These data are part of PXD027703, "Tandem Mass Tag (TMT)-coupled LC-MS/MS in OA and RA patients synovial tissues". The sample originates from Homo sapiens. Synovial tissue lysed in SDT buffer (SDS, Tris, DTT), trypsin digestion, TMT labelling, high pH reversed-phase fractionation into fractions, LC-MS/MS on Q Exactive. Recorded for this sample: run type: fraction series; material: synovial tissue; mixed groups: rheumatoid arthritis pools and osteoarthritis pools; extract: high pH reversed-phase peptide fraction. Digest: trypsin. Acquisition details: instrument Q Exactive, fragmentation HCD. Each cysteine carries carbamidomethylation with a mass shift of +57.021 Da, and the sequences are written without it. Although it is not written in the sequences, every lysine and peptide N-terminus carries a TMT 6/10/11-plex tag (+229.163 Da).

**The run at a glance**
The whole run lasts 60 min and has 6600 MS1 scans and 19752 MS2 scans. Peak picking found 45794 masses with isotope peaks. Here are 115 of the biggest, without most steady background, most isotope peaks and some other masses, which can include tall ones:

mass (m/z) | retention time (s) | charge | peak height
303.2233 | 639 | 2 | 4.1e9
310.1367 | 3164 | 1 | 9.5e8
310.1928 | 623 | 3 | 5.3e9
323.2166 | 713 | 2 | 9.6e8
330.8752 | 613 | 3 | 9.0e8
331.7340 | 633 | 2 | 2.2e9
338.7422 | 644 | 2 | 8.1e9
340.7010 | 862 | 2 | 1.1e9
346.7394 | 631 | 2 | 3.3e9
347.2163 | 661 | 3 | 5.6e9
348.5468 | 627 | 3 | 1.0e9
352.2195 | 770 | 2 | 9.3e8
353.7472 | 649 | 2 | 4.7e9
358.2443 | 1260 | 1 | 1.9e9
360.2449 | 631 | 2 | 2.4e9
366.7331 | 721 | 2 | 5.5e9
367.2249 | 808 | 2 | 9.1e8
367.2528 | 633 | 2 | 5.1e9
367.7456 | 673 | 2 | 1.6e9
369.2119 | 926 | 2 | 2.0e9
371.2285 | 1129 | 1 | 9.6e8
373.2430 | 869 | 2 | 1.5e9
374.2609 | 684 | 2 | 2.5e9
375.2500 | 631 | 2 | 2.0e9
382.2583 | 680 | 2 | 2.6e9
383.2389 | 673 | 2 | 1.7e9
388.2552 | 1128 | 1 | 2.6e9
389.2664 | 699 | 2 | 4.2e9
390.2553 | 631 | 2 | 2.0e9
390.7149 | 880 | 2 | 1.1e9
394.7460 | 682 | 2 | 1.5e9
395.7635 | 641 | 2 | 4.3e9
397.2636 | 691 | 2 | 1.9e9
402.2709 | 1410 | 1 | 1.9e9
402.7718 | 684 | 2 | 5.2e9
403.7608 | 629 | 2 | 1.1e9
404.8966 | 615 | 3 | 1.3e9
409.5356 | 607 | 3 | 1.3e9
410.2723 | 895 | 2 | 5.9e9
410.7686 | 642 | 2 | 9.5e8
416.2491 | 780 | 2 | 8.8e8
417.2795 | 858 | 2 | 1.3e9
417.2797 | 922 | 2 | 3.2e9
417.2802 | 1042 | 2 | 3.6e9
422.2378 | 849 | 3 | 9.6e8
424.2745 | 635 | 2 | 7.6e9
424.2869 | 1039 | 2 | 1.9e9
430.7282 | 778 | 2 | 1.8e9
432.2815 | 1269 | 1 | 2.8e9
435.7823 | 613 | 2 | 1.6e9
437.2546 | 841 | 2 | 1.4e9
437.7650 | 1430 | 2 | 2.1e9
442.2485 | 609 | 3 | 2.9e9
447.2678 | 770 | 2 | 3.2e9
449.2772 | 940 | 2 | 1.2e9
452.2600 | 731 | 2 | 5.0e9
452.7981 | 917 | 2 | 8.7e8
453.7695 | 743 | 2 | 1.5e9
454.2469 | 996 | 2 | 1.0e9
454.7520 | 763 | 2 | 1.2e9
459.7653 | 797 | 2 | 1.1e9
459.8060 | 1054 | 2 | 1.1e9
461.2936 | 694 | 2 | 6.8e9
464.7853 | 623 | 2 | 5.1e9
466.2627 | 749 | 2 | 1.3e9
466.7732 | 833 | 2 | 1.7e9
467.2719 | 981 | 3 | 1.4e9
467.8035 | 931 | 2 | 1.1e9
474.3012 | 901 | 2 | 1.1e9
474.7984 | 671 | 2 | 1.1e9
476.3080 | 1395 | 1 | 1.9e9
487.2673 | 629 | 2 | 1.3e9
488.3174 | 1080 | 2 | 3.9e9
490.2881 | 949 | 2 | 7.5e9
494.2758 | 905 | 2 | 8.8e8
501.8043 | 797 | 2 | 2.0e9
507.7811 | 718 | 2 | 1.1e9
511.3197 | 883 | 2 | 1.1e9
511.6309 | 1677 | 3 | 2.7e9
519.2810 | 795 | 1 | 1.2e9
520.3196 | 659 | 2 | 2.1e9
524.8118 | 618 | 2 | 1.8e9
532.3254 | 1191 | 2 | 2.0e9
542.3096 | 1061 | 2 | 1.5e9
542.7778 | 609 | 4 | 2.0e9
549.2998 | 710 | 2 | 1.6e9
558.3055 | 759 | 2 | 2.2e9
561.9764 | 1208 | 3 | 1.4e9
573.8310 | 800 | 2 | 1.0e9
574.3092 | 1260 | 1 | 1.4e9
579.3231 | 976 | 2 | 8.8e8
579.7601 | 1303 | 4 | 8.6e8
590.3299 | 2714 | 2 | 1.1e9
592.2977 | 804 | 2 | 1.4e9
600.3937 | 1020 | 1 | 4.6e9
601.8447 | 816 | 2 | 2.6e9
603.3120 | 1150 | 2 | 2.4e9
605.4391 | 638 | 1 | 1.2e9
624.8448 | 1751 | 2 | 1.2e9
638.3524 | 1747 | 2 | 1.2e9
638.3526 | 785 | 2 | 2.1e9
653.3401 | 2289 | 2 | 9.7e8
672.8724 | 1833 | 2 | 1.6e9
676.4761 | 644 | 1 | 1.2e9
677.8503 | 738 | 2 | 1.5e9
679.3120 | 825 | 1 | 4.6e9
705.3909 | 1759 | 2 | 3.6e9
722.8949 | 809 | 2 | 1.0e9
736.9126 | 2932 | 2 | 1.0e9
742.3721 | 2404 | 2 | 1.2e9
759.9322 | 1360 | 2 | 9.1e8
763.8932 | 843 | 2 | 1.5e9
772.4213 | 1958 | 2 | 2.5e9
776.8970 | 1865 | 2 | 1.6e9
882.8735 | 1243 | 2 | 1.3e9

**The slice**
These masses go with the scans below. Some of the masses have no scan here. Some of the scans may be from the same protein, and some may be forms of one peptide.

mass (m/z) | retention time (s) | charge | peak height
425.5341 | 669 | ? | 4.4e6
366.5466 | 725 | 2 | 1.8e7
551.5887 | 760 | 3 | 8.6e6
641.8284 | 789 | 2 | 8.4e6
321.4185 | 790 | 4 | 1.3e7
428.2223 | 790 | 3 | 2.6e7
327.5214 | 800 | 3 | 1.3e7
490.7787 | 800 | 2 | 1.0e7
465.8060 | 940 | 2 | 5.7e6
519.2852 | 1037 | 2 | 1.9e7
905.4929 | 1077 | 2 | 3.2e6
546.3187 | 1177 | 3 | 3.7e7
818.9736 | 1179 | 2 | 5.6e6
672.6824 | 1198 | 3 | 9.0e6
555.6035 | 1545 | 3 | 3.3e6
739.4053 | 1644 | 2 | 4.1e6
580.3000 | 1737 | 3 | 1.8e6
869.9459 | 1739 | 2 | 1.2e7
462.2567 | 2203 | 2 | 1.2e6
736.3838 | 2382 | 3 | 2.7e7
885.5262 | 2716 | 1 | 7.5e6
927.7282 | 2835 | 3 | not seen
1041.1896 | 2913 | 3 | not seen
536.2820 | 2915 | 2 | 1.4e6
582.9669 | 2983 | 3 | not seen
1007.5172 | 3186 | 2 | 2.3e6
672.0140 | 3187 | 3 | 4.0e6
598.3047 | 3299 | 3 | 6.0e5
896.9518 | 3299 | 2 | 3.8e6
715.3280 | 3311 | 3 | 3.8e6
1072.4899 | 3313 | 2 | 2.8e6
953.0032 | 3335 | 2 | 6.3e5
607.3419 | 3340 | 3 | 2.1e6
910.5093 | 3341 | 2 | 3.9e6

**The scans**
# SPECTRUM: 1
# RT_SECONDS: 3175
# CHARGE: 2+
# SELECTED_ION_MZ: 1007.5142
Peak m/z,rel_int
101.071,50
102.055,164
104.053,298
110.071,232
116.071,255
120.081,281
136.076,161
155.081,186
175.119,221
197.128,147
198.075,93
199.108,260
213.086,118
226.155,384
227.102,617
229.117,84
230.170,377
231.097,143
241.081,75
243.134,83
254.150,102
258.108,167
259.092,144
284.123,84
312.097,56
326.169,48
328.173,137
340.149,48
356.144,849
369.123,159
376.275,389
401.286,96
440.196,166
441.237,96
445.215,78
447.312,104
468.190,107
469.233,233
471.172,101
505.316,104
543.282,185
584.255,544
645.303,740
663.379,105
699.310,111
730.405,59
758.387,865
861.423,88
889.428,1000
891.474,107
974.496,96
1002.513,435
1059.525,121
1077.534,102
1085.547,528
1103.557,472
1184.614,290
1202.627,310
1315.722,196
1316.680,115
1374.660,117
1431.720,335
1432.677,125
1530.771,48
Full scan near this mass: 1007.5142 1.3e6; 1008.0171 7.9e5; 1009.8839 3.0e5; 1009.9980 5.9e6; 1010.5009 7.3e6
Matched peaks:
116.071	y1 +P
231.097	y2 +D
699.310	y6
645.303	b4
758.387	b5 +I
889.428	b6 +M
1002.513	b7 +I
1103.557	b8 +T
1202.627	b9 +V
1315.722	b10 +I
213.086	y2-H2O
326.169	y3-H2O
584.255	y5-H2O
1085.547	b8-H2O
1184.614	b9-H2O
199.108	int(PE-CO)
227.102	int(PE)
229.117	int(DI)
241.081	int(EE-H2O)
243.134	int(EI)
259.092	int(EE)
356.144	int(PEE)
102.055	immonium E
104.053	immonium M
230.170	tag ion
Peptide matches:
* GNEDIMITVIPEEIDP, probability 99%

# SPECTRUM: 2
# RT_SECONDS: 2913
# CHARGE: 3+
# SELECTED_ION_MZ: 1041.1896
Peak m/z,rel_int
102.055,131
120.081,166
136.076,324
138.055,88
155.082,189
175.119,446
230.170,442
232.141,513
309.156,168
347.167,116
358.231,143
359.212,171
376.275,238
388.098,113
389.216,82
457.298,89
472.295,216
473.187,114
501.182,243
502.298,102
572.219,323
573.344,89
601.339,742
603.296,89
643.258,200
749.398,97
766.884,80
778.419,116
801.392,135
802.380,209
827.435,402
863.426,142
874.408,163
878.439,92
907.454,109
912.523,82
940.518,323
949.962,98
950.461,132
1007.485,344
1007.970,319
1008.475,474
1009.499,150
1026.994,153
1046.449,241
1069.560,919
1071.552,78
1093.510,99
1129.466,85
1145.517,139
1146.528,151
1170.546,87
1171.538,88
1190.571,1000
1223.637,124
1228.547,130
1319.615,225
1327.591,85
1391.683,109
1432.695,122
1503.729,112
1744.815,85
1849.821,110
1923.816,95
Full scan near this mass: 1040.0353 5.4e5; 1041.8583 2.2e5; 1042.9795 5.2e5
Matched peaks:
175.119	y1 +R
389.216	y3 +VD
502.298	y4 +I
778.419	y6 +FE
907.454	y7 +E
1093.510	y9 +GE
1190.571	y10 +P
1319.615	y11 +E
1432.695	y12 +L
1503.729	y13 +A
949.962	y18^2+
1026.994	y20^2+ +PG
359.212	b1 +E
472.295	b2 +L
601.339	b3 +E
827.435	b5 +PE
940.518	b6 +L
1069.560	b7 +E
1223.637	b9 +PG
573.344	a3
912.523	a6
155.082	int(PG)
309.156	int(PGPG)
102.055	immonium E
120.081	immonium F
230.170	tag ion
950.461	y18^2+ 13C
Peptide matches:
* ELEPELEPGPGPGSALEPGEEFEIVDR, probability 99%

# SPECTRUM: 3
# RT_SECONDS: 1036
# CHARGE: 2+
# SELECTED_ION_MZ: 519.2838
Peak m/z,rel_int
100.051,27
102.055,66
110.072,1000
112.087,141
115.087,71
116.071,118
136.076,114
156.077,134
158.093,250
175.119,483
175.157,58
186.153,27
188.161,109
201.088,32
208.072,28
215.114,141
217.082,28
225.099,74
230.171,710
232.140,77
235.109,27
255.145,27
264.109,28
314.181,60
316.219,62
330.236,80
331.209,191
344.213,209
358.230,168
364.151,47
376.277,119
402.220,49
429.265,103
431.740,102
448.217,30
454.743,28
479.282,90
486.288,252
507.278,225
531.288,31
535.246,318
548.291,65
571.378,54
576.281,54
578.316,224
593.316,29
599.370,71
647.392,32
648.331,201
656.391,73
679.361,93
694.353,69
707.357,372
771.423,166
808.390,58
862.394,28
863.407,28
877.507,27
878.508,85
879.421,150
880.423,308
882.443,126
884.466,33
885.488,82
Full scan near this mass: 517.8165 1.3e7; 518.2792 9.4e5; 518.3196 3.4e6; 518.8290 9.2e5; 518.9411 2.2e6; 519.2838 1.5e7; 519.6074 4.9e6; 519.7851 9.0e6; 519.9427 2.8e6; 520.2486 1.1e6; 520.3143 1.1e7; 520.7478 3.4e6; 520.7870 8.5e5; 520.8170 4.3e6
Matched peaks:
175.119	y1 +R
232.140	y2 +G
331.209	y3 +V
531.288	y5 +AE
694.353	y6 +Y
344.213	b1 +N
507.278	b2 +Y
578.316	b3 +A
707.357	b4 +E
158.093	y1-NH3
215.114	y2-NH3
314.181	y3-NH3
316.219	a1
479.282	a2
679.361	a4
364.151	int(YAE)
102.055	immonium E
112.087	immonium R-NH3
136.076	immonium Y
230.171	tag ion
Peptide matches:
* NYAEVGR, probability 99%

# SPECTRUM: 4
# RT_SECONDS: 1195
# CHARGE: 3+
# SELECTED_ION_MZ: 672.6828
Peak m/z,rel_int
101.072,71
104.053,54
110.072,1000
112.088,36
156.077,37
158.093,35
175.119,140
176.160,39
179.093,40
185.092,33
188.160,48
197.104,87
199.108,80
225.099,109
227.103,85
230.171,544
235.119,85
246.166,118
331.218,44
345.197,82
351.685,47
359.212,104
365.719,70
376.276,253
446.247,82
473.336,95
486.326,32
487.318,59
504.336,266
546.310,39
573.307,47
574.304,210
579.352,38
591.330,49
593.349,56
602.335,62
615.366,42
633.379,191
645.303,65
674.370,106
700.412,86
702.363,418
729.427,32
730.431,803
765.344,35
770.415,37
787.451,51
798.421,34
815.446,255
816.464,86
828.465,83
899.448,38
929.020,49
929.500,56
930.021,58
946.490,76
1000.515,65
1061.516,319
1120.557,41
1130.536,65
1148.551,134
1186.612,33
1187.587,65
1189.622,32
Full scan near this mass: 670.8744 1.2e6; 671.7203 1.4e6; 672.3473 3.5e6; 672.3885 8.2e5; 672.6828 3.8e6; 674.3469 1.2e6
Matched peaks: nothing assigned
Peptide matches: unknown

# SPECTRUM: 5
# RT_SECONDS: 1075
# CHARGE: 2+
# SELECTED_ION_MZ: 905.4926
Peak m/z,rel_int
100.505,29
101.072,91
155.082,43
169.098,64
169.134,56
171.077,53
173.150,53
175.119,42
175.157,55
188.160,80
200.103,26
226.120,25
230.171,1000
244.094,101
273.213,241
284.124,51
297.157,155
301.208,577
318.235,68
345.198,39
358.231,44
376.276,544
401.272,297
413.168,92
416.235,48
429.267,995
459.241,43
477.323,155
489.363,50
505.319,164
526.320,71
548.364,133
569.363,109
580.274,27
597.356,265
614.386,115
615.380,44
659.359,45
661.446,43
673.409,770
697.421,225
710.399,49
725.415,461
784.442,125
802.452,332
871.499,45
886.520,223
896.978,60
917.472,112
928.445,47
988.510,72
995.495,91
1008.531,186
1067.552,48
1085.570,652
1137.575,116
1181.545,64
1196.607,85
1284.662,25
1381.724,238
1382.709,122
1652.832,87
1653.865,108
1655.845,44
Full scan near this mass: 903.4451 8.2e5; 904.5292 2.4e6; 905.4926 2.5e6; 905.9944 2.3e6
Matched peaks:
376.276	y1 +K
505.319	y2 +E
673.409	y4 +PA
802.452	y5 +E
917.472	y6 +D
459.241	y6^2+
988.510	y7 +A
1085.570	y8 +P
1284.662	y10 +AQ
1381.724	y11 +P
301.208	b1 +A
429.267	b2 +Q
526.320	b3 +P
597.356	b4 +A
725.415	b5 +Q
1008.531	b8 +PAD
1137.575	b9 +E
784.442	y5-H2O
1067.552	y8-H2O
1196.607	y9-NH3
273.213	a1
401.272	a2
569.363	a4
697.421	a5
896.978	precursor-NH3^2+
169.098	int(PA)
200.103	int(AQ)
226.120	int(QP)
284.124	int(PAD)
297.157	int(QPA)
413.168	int(PADE)
580.274	int(PAQPAD)
101.072	immonium Q
230.171	tag ion
Peptide matches:
* AQPAQPADEPAEK, probability 99%

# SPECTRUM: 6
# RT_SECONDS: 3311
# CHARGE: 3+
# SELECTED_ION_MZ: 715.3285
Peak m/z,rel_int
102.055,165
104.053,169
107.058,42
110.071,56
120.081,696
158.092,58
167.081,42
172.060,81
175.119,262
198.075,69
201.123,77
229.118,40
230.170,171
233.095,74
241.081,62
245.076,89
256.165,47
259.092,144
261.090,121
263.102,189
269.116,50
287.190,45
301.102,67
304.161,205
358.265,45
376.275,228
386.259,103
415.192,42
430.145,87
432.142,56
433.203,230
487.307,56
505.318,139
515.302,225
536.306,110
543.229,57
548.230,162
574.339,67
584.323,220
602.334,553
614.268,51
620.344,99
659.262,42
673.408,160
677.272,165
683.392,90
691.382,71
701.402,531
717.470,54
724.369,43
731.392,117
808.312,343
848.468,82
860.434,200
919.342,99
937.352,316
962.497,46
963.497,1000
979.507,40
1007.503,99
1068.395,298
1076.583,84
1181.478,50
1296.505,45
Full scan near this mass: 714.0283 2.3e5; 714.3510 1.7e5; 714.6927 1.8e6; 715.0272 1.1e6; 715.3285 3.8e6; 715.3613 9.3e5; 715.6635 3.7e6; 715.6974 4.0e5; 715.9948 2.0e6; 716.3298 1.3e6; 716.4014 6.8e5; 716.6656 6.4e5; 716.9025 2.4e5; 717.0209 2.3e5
Matched peaks:
175.119	y1 +R
304.161	y2 +E
433.203	y3 +E
548.230	y4 +D
677.272	y5 +E
808.312	y6 +M
937.352	y7 +E
1068.395	y8 +M
1181.478	y9 +I
1296.505	y10 +D
287.190	b1 +G
386.259	b2 +V
515.302	b3 +E
602.334	b4 +S
701.402	b5 +V
848.468	b6 +F
963.497	b7 +D
1076.583	b8 +I
158.092	y1-NH3
415.192	y3-H2O
659.262	y5-H2O
919.342	y7-H2O
584.323	b4-H2O
683.392	b5-H2O
358.265	a2
487.307	a3
574.339	a4
673.408	a5
201.123	int(VE-CO)
229.118	int(VE)
233.095	int(ME-CO)
241.081	int(EE-H2O)
245.076	int(ED)
259.092	int(EE)
261.090	int(ME)
263.102	int(FD)
102.055	immonium E
104.053	immonium M
120.081	immonium F
230.170	tag ion
Peptide matches:
* GVESVFDIMEMEDEER, probability 99%

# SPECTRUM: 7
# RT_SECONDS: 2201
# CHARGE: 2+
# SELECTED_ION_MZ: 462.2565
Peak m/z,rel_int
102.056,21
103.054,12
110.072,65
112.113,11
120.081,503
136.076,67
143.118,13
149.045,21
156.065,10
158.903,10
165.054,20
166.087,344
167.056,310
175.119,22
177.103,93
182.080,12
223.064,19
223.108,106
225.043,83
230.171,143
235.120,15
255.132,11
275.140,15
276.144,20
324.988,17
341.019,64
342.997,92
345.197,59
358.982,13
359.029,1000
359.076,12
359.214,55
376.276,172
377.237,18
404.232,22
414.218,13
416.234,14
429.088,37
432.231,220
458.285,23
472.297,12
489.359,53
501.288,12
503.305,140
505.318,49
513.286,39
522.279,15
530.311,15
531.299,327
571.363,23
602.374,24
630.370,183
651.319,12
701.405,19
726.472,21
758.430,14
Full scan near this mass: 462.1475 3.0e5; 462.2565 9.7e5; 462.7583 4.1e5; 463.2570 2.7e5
Matched peaks:
166.087	y1 +F
223.108	y2 +G
345.197	b1 +D
432.231	b2 +S
531.299	b3 +V
630.370	b4 +V
701.405	b5 +A
758.430	b6 +G
414.218	b2-H2O
513.286	b3-H2O
404.232	a2
503.305	a3
602.374	a4
120.081	immonium F
230.171	tag ion
Peptide matches:
* DSVVAGF, probability 98%

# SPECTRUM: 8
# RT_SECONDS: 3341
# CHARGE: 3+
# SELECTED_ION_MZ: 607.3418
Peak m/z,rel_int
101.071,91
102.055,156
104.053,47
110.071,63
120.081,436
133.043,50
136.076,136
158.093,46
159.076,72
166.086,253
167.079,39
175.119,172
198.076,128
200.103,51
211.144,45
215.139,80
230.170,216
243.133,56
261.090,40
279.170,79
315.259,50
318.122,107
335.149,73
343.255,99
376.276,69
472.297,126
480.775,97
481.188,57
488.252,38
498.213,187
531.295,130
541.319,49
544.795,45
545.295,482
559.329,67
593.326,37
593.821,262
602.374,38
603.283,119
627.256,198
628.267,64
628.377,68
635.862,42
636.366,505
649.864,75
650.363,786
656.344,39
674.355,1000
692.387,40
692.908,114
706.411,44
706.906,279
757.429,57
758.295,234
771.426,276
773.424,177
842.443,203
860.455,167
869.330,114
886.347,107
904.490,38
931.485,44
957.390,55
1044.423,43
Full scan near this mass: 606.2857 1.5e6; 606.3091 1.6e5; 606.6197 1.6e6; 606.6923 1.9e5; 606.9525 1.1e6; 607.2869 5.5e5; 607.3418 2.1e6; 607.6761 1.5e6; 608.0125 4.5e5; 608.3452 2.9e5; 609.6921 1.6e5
Matched peaks:
166.086	y1 +F
279.170	y2 +L
488.252	b2 +EE
603.283	b3 +D
480.775	b4^2+ +K
545.295	b5^2+ +E
593.821	b6^2+ +P
650.363	b7^2+ +L
706.906	b8^2+ +I
771.426	b9^2+ +E
102.055	immonium E
120.081	immonium F
230.170	tag ion
Peptide matches:
* EEDKEPLIELF, probability 99%

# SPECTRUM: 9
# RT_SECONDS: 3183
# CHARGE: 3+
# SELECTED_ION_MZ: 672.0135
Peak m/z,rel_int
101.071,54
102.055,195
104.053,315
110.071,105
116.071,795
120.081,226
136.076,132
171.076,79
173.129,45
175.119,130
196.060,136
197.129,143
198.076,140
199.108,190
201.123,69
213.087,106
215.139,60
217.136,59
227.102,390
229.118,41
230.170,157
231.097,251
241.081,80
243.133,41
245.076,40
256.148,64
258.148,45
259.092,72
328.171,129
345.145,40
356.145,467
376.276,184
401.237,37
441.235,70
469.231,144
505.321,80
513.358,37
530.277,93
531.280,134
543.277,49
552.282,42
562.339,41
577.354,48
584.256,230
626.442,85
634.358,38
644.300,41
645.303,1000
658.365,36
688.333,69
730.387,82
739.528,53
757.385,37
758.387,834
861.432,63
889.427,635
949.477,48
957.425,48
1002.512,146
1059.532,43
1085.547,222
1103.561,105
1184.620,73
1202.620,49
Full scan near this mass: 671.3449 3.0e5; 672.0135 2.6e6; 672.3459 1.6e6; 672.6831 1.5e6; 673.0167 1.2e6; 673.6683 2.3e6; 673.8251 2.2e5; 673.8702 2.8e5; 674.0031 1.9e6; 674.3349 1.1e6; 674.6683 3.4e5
The same neutral mass as scan 1, in a different charge state and at about the same time. Recurring here: scan 1's b4, b5, b6, b7, b8, b9, y1 and y2.
Matched peaks:
116.071	y1 +P
231.097	y2 +D
401.237	b2 +GN
530.277	b3 +E
645.303	b4 +D
758.387	b5 +I
889.427	b6 +M
1002.512	b7 +I
1103.561	b8 +T
1202.620	b9 +V
213.087	y2-H2O
584.256	y5-H2O
1085.547	b8-H2O
1184.620	b9-H2O
861.432	a6
173.129	int(TV-CO)
197.129	int(IT-H2O)
199.108	int(PE-CO)
201.123	int(TV)
215.139	int(IT)
227.102	int(PE)
229.118	int(DI)
241.081	int(EE-H2O)
243.133	int(EI)
245.076	int(ED)
259.092	int(EE)
356.145	int(PEE)
469.231	int(IPEE)
102.055	immonium E
104.053	immonium M
230.170	tag ion
Peptide matches:
* GNEDIMITVIPEEIDP, probability 99%

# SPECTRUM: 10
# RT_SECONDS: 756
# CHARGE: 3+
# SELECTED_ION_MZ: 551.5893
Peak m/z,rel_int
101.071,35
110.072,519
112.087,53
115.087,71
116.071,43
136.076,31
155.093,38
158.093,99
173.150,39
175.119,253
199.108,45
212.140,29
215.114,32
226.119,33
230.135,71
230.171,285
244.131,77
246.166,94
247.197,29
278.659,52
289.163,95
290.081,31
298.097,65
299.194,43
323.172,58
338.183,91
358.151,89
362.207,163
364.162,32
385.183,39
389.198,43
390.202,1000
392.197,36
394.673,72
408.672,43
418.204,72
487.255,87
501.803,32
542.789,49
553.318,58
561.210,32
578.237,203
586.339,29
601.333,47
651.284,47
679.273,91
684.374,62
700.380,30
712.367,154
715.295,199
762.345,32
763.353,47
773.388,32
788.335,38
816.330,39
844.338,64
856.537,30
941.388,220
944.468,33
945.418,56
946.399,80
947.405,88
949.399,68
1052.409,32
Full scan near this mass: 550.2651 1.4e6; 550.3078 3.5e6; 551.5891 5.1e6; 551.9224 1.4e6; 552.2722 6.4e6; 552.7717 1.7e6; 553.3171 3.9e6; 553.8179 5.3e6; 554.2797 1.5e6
Matched peaks:
175.119	y1 +R
289.163	y3 +GG
418.204	y4 +E
578.237	y5 +C
715.295	y6 +H
358.151	y6^2+
844.338	y7 +E
941.388	y8 +P
390.202	b1 +C
487.255	b2 +P
712.367	b4 +PQ
158.093	y1-NH3
215.114	y2-NH3
561.210	y5-NH3
362.207	a1
684.374	a4
226.119	int(PQ)
290.081	int(CE)
298.097	int(HC)
323.172	int(PPQ)
364.162	int(PEH)
101.071	immonium Q
110.072	immonium H
112.087	immonium R-NH3
230.171	tag ion
Peptide matches:
* CPPQPEHCEGGR, probability 99%

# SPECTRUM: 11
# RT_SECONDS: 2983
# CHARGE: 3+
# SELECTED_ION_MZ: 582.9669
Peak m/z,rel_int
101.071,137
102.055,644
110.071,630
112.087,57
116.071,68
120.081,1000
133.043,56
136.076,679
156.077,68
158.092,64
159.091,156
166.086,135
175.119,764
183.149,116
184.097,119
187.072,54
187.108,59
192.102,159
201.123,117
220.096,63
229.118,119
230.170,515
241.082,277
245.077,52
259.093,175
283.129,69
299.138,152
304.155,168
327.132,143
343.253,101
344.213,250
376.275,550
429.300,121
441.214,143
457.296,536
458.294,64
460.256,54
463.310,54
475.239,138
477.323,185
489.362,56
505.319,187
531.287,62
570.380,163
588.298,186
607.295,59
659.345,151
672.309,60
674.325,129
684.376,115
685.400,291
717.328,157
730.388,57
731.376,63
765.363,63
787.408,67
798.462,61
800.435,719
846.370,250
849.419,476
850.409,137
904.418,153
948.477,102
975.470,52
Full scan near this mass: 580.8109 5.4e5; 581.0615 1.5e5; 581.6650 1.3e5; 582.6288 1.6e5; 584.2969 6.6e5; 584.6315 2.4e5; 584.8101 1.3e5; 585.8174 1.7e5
Matched peaks:
175.119	y1 +R
460.256	y4 +VAD
531.287	y5 +A
659.345	y6 +Q
674.325	b3 +EEW
904.418	b5 +TE
975.470	b6 +A
158.092	y1-NH3
101.071	immonium Q
102.055	immonium E
112.087	immonium R-NH3
159.091	immonium W
230.170	tag ion
Peptide matches:
* EEWTEAIQAVADR, probability 90%

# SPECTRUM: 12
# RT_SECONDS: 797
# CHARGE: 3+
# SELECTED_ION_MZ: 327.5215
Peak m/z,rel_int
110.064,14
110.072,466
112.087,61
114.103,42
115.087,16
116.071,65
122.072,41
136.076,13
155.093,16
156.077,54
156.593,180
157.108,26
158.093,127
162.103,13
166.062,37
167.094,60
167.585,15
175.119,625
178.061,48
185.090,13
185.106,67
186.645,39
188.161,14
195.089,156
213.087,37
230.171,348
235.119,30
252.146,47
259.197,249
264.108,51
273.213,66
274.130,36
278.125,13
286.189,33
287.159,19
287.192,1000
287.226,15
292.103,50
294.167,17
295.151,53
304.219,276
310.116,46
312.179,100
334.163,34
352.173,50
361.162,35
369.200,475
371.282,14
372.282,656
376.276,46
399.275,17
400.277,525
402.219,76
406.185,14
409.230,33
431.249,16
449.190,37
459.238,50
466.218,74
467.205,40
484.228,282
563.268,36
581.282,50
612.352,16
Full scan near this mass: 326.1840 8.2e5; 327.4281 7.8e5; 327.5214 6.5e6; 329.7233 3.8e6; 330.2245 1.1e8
Matched peaks:
175.119	y1 +R
312.179	y2 +H
156.593	y2^2+
369.200	y3 +G
185.106	y3^2+
484.228	y4 +D
581.282	y5 +P
287.192	b1 +G
400.277	b2 +I
612.352	b4 +PD
157.108	y1-H2O
158.093	y1-NH3
294.167	y2-H2O
295.151	y2-NH3
352.173	y3-NH3
466.218	y4-H2O
467.205	y4-NH3
563.268	y5-H2O
259.197	a1
372.282	a2
167.094	int(GH-CO)
195.089	int(GH)
213.087	int(PD)
310.116	int(DGH)
110.072	immonium H
112.087	immonium R-NH3
230.171	tag ion
Peptide matches:
* GIPDGHR, probability 99%

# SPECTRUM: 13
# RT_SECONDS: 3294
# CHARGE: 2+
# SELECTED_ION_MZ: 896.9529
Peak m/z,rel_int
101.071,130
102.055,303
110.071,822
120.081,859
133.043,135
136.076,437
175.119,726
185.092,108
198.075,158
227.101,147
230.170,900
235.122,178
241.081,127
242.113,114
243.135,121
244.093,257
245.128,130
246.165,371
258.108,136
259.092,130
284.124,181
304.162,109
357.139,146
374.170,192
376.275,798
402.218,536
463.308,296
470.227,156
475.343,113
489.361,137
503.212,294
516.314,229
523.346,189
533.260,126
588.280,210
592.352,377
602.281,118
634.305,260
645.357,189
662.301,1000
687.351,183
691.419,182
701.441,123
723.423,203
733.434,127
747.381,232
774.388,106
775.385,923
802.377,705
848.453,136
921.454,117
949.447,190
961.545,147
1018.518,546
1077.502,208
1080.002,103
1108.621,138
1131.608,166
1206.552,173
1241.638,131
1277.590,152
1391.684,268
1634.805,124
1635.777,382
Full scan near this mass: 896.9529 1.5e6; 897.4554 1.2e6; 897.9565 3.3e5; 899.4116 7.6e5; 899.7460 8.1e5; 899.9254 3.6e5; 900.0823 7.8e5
Matched peaks:
175.119	y1 +R
304.162	y2 +E
516.314	y4 +VL
645.357	y5 +E
1018.518	y8 +PFE
1131.608	y9 +I
1391.684	y11 +ME
402.218	b2 +GD
533.260	b3 +M
662.301	b4 +E
775.385	b5 +I
1277.590	b9
634.305	a4
374.170	int(PFE)
503.212	int(PFEE)
602.281	int(PFEEV)
102.055	immonium E
120.081	immonium F
230.170	tag ion
Peptide matches:
* GDMEIPFEEVLER, probability 99%

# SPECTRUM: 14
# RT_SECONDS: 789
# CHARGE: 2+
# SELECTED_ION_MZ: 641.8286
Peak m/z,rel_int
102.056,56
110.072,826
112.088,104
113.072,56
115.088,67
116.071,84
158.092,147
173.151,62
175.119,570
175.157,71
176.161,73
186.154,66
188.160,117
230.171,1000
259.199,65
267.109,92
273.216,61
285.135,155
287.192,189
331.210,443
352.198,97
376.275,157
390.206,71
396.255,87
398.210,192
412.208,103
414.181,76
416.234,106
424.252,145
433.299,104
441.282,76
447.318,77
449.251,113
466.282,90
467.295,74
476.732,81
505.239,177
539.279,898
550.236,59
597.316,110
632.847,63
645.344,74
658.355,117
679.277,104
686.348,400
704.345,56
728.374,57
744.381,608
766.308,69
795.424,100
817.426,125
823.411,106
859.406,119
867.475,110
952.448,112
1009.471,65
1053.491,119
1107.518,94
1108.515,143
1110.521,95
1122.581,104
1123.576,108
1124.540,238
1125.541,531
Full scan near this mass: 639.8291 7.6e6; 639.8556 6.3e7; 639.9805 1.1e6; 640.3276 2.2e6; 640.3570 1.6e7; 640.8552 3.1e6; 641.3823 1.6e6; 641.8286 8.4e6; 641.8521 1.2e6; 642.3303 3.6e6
Matched peaks:
175.119	y1 +R
331.210	y3 +GV
597.316	y5 +HE
744.381	y6 +F
859.406	y7 +D
287.192	b1 +G
424.252	b2 +H
539.279	b3 +D
686.348	b4 +F
823.411	b5 +H
412.208	b5^2+
952.448	b6 +E
476.732	b6^2+
1009.471	b7 +G
505.239	b7^2+
158.092	y1-NH3
259.199	a1
396.255	a2
658.355	a4
267.109	int(HE)
285.135	int(FH)
414.181	int(FHE)
102.056	immonium E
110.072	immonium H
112.088	immonium R-NH3
230.171	tag ion
Peptide matches:
* GHDFHEGVR, probability 99%

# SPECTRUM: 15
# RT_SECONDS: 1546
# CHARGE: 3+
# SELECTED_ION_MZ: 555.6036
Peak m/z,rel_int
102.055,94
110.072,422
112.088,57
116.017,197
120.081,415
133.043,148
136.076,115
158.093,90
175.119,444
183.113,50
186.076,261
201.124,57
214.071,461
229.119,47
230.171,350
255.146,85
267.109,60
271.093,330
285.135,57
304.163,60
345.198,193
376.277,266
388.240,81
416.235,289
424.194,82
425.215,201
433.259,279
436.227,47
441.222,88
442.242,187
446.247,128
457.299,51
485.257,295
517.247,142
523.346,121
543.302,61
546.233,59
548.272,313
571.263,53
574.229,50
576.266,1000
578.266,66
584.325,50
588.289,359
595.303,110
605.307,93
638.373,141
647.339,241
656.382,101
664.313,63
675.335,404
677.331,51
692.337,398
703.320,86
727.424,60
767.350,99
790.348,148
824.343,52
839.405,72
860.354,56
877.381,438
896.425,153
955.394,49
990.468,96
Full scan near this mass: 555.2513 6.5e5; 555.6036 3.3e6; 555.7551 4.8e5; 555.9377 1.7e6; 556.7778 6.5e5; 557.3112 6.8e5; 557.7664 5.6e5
Matched peaks:
175.119	y1 +R
304.163	y2 +E
441.222	y3 +H
588.289	y4 +F
703.320	y5 +D
790.348	y6 +S
877.381	y7 +S
990.468	y8 +I
345.198	b1 +D
416.235	b2 +A
576.266	b3 +C
675.335	b4 +V
158.093	y1-NH3
424.194	y3-NH3
571.263	y4-NH3
860.354	y7-NH3
388.240	a2
548.272	a3
647.339	a4
183.113	int(IS-H2O)
201.124	int(IS)
267.109	int(HE)
285.135	int(FH)
102.055	immonium E
110.072	immonium H
112.088	immonium R-NH3
120.081	immonium F
133.043	immonium C(cam)
230.171	tag ion
Peptide matches:
* DACVISSDFHER, probability 99%

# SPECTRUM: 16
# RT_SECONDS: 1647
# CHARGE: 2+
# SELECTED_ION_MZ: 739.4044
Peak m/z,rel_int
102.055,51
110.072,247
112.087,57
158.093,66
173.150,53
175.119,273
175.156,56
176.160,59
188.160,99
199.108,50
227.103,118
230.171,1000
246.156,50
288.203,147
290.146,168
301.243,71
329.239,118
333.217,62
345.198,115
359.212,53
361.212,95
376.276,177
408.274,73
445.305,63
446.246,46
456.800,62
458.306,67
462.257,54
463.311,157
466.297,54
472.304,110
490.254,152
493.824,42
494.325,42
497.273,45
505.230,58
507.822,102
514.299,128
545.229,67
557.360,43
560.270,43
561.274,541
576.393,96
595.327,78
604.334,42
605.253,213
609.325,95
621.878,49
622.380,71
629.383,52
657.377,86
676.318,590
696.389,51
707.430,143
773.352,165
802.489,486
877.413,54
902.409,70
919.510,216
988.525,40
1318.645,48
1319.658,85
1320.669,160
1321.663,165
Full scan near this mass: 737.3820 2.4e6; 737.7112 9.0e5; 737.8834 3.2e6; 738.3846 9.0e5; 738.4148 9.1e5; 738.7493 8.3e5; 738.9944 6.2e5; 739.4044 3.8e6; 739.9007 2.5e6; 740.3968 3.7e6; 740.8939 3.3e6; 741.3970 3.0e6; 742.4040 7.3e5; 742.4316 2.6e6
Matched peaks:
376.276	y1 +K
463.311	y2 +S
576.393	y3 +L
802.489	y5 +PE
361.212	b1 +M
490.254	b2 +E
676.318	b4 +AD
902.409	b6 +PE
333.217	a1
462.257	a2
102.055	immonium E
230.171	tag ion
Peptide matches:
* MEADPELSK, probability 99%

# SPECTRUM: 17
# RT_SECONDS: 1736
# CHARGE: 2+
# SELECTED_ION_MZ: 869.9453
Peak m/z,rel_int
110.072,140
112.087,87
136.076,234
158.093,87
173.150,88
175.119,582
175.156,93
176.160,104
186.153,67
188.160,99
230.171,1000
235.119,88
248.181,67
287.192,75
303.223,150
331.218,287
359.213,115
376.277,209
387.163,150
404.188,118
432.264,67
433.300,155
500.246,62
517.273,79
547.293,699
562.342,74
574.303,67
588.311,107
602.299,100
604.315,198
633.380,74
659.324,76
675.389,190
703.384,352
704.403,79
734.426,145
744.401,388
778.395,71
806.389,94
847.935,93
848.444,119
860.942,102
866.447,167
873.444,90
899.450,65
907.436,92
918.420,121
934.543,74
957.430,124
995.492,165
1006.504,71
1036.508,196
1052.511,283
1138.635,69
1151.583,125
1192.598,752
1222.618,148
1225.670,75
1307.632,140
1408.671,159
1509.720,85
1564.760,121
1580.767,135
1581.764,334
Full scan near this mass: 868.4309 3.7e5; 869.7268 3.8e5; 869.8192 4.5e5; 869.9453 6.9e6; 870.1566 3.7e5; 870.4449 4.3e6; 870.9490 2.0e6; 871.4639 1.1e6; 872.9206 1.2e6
Matched peaks:
175.119	y1 +R
404.188	y4 +GGD
517.273	y5 +I
588.311	y6 +A
744.401	y8 +GV
873.444	y9 +E
1036.508	y10 +Y
1192.598	y12 +GV
1307.632	y13 +D
1408.671	y14 +T
331.218	b1 +T
432.264	b2 +T
547.293	b3 +D
604.315	b4 +G
703.384	b5 +V
866.447	b6 +Y
995.492	b7 +E
1052.511	b8 +G
1151.583	b9 +V
1222.618	b10 +A
1564.760	b14
158.093	y1-NH3
387.163	y4-NH3
500.246	y5-NH3
848.444	b6-H2O
303.223	a1
675.389	a5
860.942	precursor-H2O^2+
112.087	immonium R-NH3
136.076	immonium Y
230.171	tag ion
Peptide matches:
* TTDGVYEGVAIGGDR, probability 99%

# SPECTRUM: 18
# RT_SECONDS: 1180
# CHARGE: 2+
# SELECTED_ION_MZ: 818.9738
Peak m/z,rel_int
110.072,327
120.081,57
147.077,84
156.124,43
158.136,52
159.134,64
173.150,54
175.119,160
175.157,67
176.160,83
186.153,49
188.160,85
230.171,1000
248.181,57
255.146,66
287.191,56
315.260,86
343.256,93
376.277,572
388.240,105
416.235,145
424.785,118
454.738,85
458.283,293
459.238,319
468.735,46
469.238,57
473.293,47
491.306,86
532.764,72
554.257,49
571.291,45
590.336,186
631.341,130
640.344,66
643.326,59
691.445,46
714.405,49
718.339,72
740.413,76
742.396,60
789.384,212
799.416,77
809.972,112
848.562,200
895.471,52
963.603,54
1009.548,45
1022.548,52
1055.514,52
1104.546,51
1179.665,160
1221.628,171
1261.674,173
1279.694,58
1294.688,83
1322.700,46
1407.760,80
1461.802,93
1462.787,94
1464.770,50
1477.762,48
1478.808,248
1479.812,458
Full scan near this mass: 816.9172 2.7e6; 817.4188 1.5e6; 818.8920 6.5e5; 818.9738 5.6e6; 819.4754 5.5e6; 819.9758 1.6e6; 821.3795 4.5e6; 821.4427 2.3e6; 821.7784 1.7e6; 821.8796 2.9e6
Matched peaks:
376.277	y1 +K
491.306	y2 +D
848.562	y3 +K
1179.665	y6 +SED
590.336	y6^2+
1294.688	y7 +D
343.256	b1 +L
458.283	b2 +D
789.384	b5 +SED
1261.674	b7 +KD
631.341	b7^2+
473.293	y2-H2O
315.260	a1
809.972	precursor-H2O^2+
230.171	tag ion
Peptide matches:
* LDSEDKDK, probability 99%

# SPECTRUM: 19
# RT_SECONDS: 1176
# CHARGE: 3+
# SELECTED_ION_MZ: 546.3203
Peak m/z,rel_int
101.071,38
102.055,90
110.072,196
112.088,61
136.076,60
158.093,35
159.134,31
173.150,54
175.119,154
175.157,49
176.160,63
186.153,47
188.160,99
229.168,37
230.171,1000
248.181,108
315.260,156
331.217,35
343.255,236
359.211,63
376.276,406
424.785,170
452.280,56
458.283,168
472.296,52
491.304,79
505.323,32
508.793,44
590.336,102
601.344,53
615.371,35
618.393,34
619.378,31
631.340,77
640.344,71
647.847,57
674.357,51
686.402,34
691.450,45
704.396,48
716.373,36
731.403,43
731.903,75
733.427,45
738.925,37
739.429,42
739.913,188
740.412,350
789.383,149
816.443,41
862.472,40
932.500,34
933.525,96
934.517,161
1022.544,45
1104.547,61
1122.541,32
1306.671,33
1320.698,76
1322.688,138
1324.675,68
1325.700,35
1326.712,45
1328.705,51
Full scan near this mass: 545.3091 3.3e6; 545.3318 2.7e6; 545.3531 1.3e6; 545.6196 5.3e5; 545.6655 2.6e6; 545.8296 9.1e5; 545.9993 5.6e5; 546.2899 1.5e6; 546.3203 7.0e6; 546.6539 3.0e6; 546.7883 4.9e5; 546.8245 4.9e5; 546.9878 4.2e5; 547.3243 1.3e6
The same neutral mass as scan 18, at another charge and at about the same time. Recurring here: that scan's b1, b2, b5, b7^2+, y1, y2 and y6^2+.
Matched peaks:
376.276	y1 +K
491.304	y2 +D
424.785	y3^2+ +K
590.336	y6^2+ +SED
647.847	y7^2+ +D
343.255	b1 +L
458.283	b2 +D
674.357	b4 +SE
789.383	b5 +D
631.340	b7^2+ +KD
315.260	a1
102.055	immonium E
230.171	tag ion
Peptide matches:
* LDSEDKDK, probability 99%

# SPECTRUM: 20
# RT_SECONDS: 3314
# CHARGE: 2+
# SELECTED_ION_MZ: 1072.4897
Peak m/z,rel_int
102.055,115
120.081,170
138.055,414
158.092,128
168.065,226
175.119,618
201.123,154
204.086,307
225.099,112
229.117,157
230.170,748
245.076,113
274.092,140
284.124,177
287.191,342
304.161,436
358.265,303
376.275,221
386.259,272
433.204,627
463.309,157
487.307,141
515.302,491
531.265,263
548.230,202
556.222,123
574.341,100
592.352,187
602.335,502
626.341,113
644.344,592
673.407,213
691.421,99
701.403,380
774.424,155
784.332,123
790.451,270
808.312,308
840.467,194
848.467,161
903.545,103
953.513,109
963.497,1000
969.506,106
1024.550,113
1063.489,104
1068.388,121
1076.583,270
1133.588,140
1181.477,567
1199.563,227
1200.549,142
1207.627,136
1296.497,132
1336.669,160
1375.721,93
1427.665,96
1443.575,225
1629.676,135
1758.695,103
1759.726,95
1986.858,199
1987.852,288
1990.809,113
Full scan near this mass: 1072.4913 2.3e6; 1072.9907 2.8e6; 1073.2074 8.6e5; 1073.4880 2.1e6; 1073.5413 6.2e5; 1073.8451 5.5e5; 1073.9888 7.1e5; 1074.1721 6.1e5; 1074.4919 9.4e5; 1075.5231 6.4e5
The same neutral mass as scan 6, at another charge and at about the same time. Shared peaks include scan 6's y1, y2, y3, y4, y6, y8, y9 and y10.
Matched peaks:
175.119	y1 +R
304.161	y2 +E
433.204	y3 +E
548.230	y4 +D
808.312	y6 +ME
1068.388	y8 +ME
1181.477	y9 +I
1296.497	y10 +D
1443.575	y11 +F
1629.676	y13 +SV
287.191	b1 +G
386.259	b2 +V
515.302	b3 +E
602.335	b4 +S
701.403	b5 +V
848.467	b6 +F
963.497	b7 +D
1076.583	b8 +I
1207.627	b9 +M
1336.669	b10 +E
158.092	y1-NH3
358.265	a2
487.307	a3
574.341	a4
673.407	a5
1063.489	precursor-H2O^2+
201.123	int(VE-CO)
229.117	int(VE)
245.076	int(ED)
102.055	immonium E
120.081	immonium F
230.170	tag ion
Peptide matches:
* GVESVFDIMEMEDEER, probability 99%

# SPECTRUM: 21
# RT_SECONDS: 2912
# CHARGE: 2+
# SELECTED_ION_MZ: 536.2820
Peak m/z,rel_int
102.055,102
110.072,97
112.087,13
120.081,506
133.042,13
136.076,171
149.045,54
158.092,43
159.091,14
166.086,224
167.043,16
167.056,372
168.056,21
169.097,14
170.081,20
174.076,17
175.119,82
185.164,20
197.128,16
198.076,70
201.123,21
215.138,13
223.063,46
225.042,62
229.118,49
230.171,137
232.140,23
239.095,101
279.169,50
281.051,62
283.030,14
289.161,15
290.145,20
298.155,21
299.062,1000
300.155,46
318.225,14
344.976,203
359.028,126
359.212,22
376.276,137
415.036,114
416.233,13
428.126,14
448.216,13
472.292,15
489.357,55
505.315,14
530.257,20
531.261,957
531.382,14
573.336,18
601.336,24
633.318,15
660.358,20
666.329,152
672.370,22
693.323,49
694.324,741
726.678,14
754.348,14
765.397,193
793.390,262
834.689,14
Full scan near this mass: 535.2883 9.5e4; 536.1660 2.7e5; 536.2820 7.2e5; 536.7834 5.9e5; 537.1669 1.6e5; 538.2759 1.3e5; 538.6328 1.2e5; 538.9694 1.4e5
Matched peaks:
166.086	y1 +F
279.169	y2 +L
359.212	b1 +E
416.233	b2 +G
531.261	b3 +D
694.324	b4 +Y
793.390	b5 +V
666.329	a4
765.397	a5
102.055	immonium E
120.081	immonium F
136.076	immonium Y
230.171	tag ion
Peptide matches:
* EGDYVLF, probability 95%

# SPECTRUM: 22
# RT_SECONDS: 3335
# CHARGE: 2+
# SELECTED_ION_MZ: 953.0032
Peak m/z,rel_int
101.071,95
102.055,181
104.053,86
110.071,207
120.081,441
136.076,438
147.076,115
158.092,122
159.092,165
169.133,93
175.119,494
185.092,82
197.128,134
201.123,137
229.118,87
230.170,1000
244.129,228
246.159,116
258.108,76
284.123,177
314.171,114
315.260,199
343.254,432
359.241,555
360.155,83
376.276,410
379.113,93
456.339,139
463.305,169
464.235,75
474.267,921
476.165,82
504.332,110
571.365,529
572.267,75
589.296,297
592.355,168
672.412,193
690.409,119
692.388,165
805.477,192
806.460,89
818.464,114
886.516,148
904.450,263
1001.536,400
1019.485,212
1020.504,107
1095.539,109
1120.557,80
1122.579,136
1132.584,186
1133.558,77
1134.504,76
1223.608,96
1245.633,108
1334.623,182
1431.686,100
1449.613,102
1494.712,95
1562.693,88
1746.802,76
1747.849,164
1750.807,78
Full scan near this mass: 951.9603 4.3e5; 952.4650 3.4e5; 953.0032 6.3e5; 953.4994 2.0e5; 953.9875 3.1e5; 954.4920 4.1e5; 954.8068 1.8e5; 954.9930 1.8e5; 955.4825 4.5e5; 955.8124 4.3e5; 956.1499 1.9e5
Matched peaks:
175.119	y1 +R
246.159	y2 +A
359.241	y3 +I
474.267	y4 +D
589.296	y5 +N[+0.9840]
904.450	y8 +MLA
1019.485	y9 +D
1134.504	y10 +D
1334.623	y12 +TV
343.254	b1 +L
456.339	b2 +L
571.365	b3 +D
672.412	b4 +T
886.516	b6 +VD
1001.536	b7 +D
1132.584	b8 +M
158.092	y1-NH3
572.267	y5-NH3
315.260	a1
201.123	int(TV)
229.118	int(LD)
104.053	immonium M
230.170	tag ion
Peptide matches:
* LLDTVDDMLAN[+0.9840]DIAR, probability 99%

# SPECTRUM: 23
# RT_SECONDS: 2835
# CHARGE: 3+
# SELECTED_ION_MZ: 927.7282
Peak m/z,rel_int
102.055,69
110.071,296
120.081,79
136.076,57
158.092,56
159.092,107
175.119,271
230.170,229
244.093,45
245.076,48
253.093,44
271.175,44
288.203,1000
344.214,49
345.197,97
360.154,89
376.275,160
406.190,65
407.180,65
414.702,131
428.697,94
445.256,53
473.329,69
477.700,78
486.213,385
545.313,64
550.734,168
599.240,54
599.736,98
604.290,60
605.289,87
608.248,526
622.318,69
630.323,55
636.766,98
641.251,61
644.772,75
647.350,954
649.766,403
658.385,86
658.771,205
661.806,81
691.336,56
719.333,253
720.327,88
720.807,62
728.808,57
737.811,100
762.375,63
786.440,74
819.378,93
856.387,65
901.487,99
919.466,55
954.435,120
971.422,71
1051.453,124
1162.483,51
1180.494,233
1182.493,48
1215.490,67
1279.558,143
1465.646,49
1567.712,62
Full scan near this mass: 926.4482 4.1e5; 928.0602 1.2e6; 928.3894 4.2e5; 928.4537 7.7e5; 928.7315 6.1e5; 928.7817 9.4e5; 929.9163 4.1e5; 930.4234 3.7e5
Matched peaks:
175.119	y1 +R
288.203	y2 +L
647.350	y5 +PFD
762.375	y6 +D
1051.453	y8 +CE
1180.494	y9 +E
1279.558	y10 +V
1465.646	y11 +W
344.214	b1 +N
445.256	b2 +T
605.289	b3 +C
719.333	b4 +N
856.387	b5 +H
428.697	b5^2+
971.422	b6 +D
486.213	b6^2+
550.734	b7^2+ +E
1215.490	b8 +D
608.248	b8^2+
658.771	b9^2+ +T
158.092	y1-NH3
271.175	y2-NH3
630.323	y5-NH3
1162.483	y9-H2O
477.700	b6-NH3^2+
599.240	b8-H2O^2+
599.736	b8-NH3^2+
649.766	b9-H2O^2+
691.336	a4
245.076	int(DE)
253.093	int(HD)
360.154	int(DPF)
102.055	immonium E
110.071	immonium H
120.081	immonium F
159.092	immonium W
230.170	tag ion
Peptide matches:
* NTCNHDEDTWVECEDPFDLR, probability 99%

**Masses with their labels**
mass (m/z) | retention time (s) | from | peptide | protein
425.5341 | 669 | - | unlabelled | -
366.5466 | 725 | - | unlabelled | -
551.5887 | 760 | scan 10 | CPPQPEHCEGGR | HTRA1
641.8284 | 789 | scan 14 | GHDFHEGVR | HIBCH
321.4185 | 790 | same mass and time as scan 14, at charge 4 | GHDFHEGVR | HIBCH
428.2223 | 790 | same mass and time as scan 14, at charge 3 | GHDFHEGVR | HIBCH
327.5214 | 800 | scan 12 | GIPDGHR | CAT
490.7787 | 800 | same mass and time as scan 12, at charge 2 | GIPDGHR | CAT
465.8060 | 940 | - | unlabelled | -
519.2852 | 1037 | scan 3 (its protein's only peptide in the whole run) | NYAEVGR | HPR (rests on one peptide)
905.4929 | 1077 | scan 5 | AQPAQPADEPAEK | PSMA1
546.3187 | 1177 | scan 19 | LDSEDKDK | EEF2
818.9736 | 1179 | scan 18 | LDSEDKDK | EEF2
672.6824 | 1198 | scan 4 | unlabelled | -
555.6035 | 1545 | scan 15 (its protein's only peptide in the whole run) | DACVISSDFHER | TM9SF2 (rests on one peptide)
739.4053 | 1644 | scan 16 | MEADPELSK | SNRNP200
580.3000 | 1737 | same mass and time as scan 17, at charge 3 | TTDGVYEGVAIGGDR | ACLY
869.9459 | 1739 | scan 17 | TTDGVYEGVAIGGDR | ACLY
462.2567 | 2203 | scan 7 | DSVVAGF | EEF2
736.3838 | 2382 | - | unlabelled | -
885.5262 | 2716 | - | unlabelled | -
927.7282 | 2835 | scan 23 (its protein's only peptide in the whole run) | NTCNHDEDTWVECEDPFDLR | CD5L (rests on one peptide)
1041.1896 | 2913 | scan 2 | ELEPELEPGPGPGSALEPGEEFEIVDR | RUFY1
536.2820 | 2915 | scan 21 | EGDYVLF | ACLY
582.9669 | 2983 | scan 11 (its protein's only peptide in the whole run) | EEWTEAIQAVADR | AKT3 (rests on one peptide)
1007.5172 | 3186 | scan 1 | GNEDIMITVIPEEIDP | HTRA1
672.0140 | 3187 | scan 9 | GNEDIMITVIPEEIDP | HTRA1
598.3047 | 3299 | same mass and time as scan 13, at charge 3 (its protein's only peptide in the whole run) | GDMEIPFEEVLER | WFS1 (rests on one peptide)
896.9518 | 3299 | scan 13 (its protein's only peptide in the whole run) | GDMEIPFEEVLER | WFS1 (rests on one peptide)
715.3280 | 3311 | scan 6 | GVESVFDIMEMEDEER | SNRNP200
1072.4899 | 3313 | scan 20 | GVESVFDIMEMEDEER | SNRNP200
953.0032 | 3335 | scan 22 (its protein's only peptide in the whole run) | LLDTVDDMLAN[+0.9840]DIAR | EHD1 (rests on one peptide)
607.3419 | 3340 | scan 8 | EEDKEPLIELF | CLIC4
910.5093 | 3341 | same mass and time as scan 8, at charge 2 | EEDKEPLIELF | CLIC4

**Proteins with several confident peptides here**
- Scans 1, 9 and 10: 2 peptides of Serine protease HTRA1 (HTRA1, Q92743). These scans cover residues 46-57 and 465-480 of its 480 residues.
- Scans 6, 16 and 20: 2 peptides of U5 small nuclear ribonucleoprotein 200 kDa helicase (SNRNP200, O75643). These scans cover residues 350-358 and 1978-1993 of its 2136 residues.
- Scans 7, 18 and 19: 2 peptides of Elongation factor 2 (EEF2, P13639). These scans cover residues 323-330 and 677-683 of its 858 residues.
- Scans 17 and 21: 2 peptides of ATP-citrate synthase (ACLY, P53396). These scans cover residues 128-134 and 677-691 of its 1101 residues.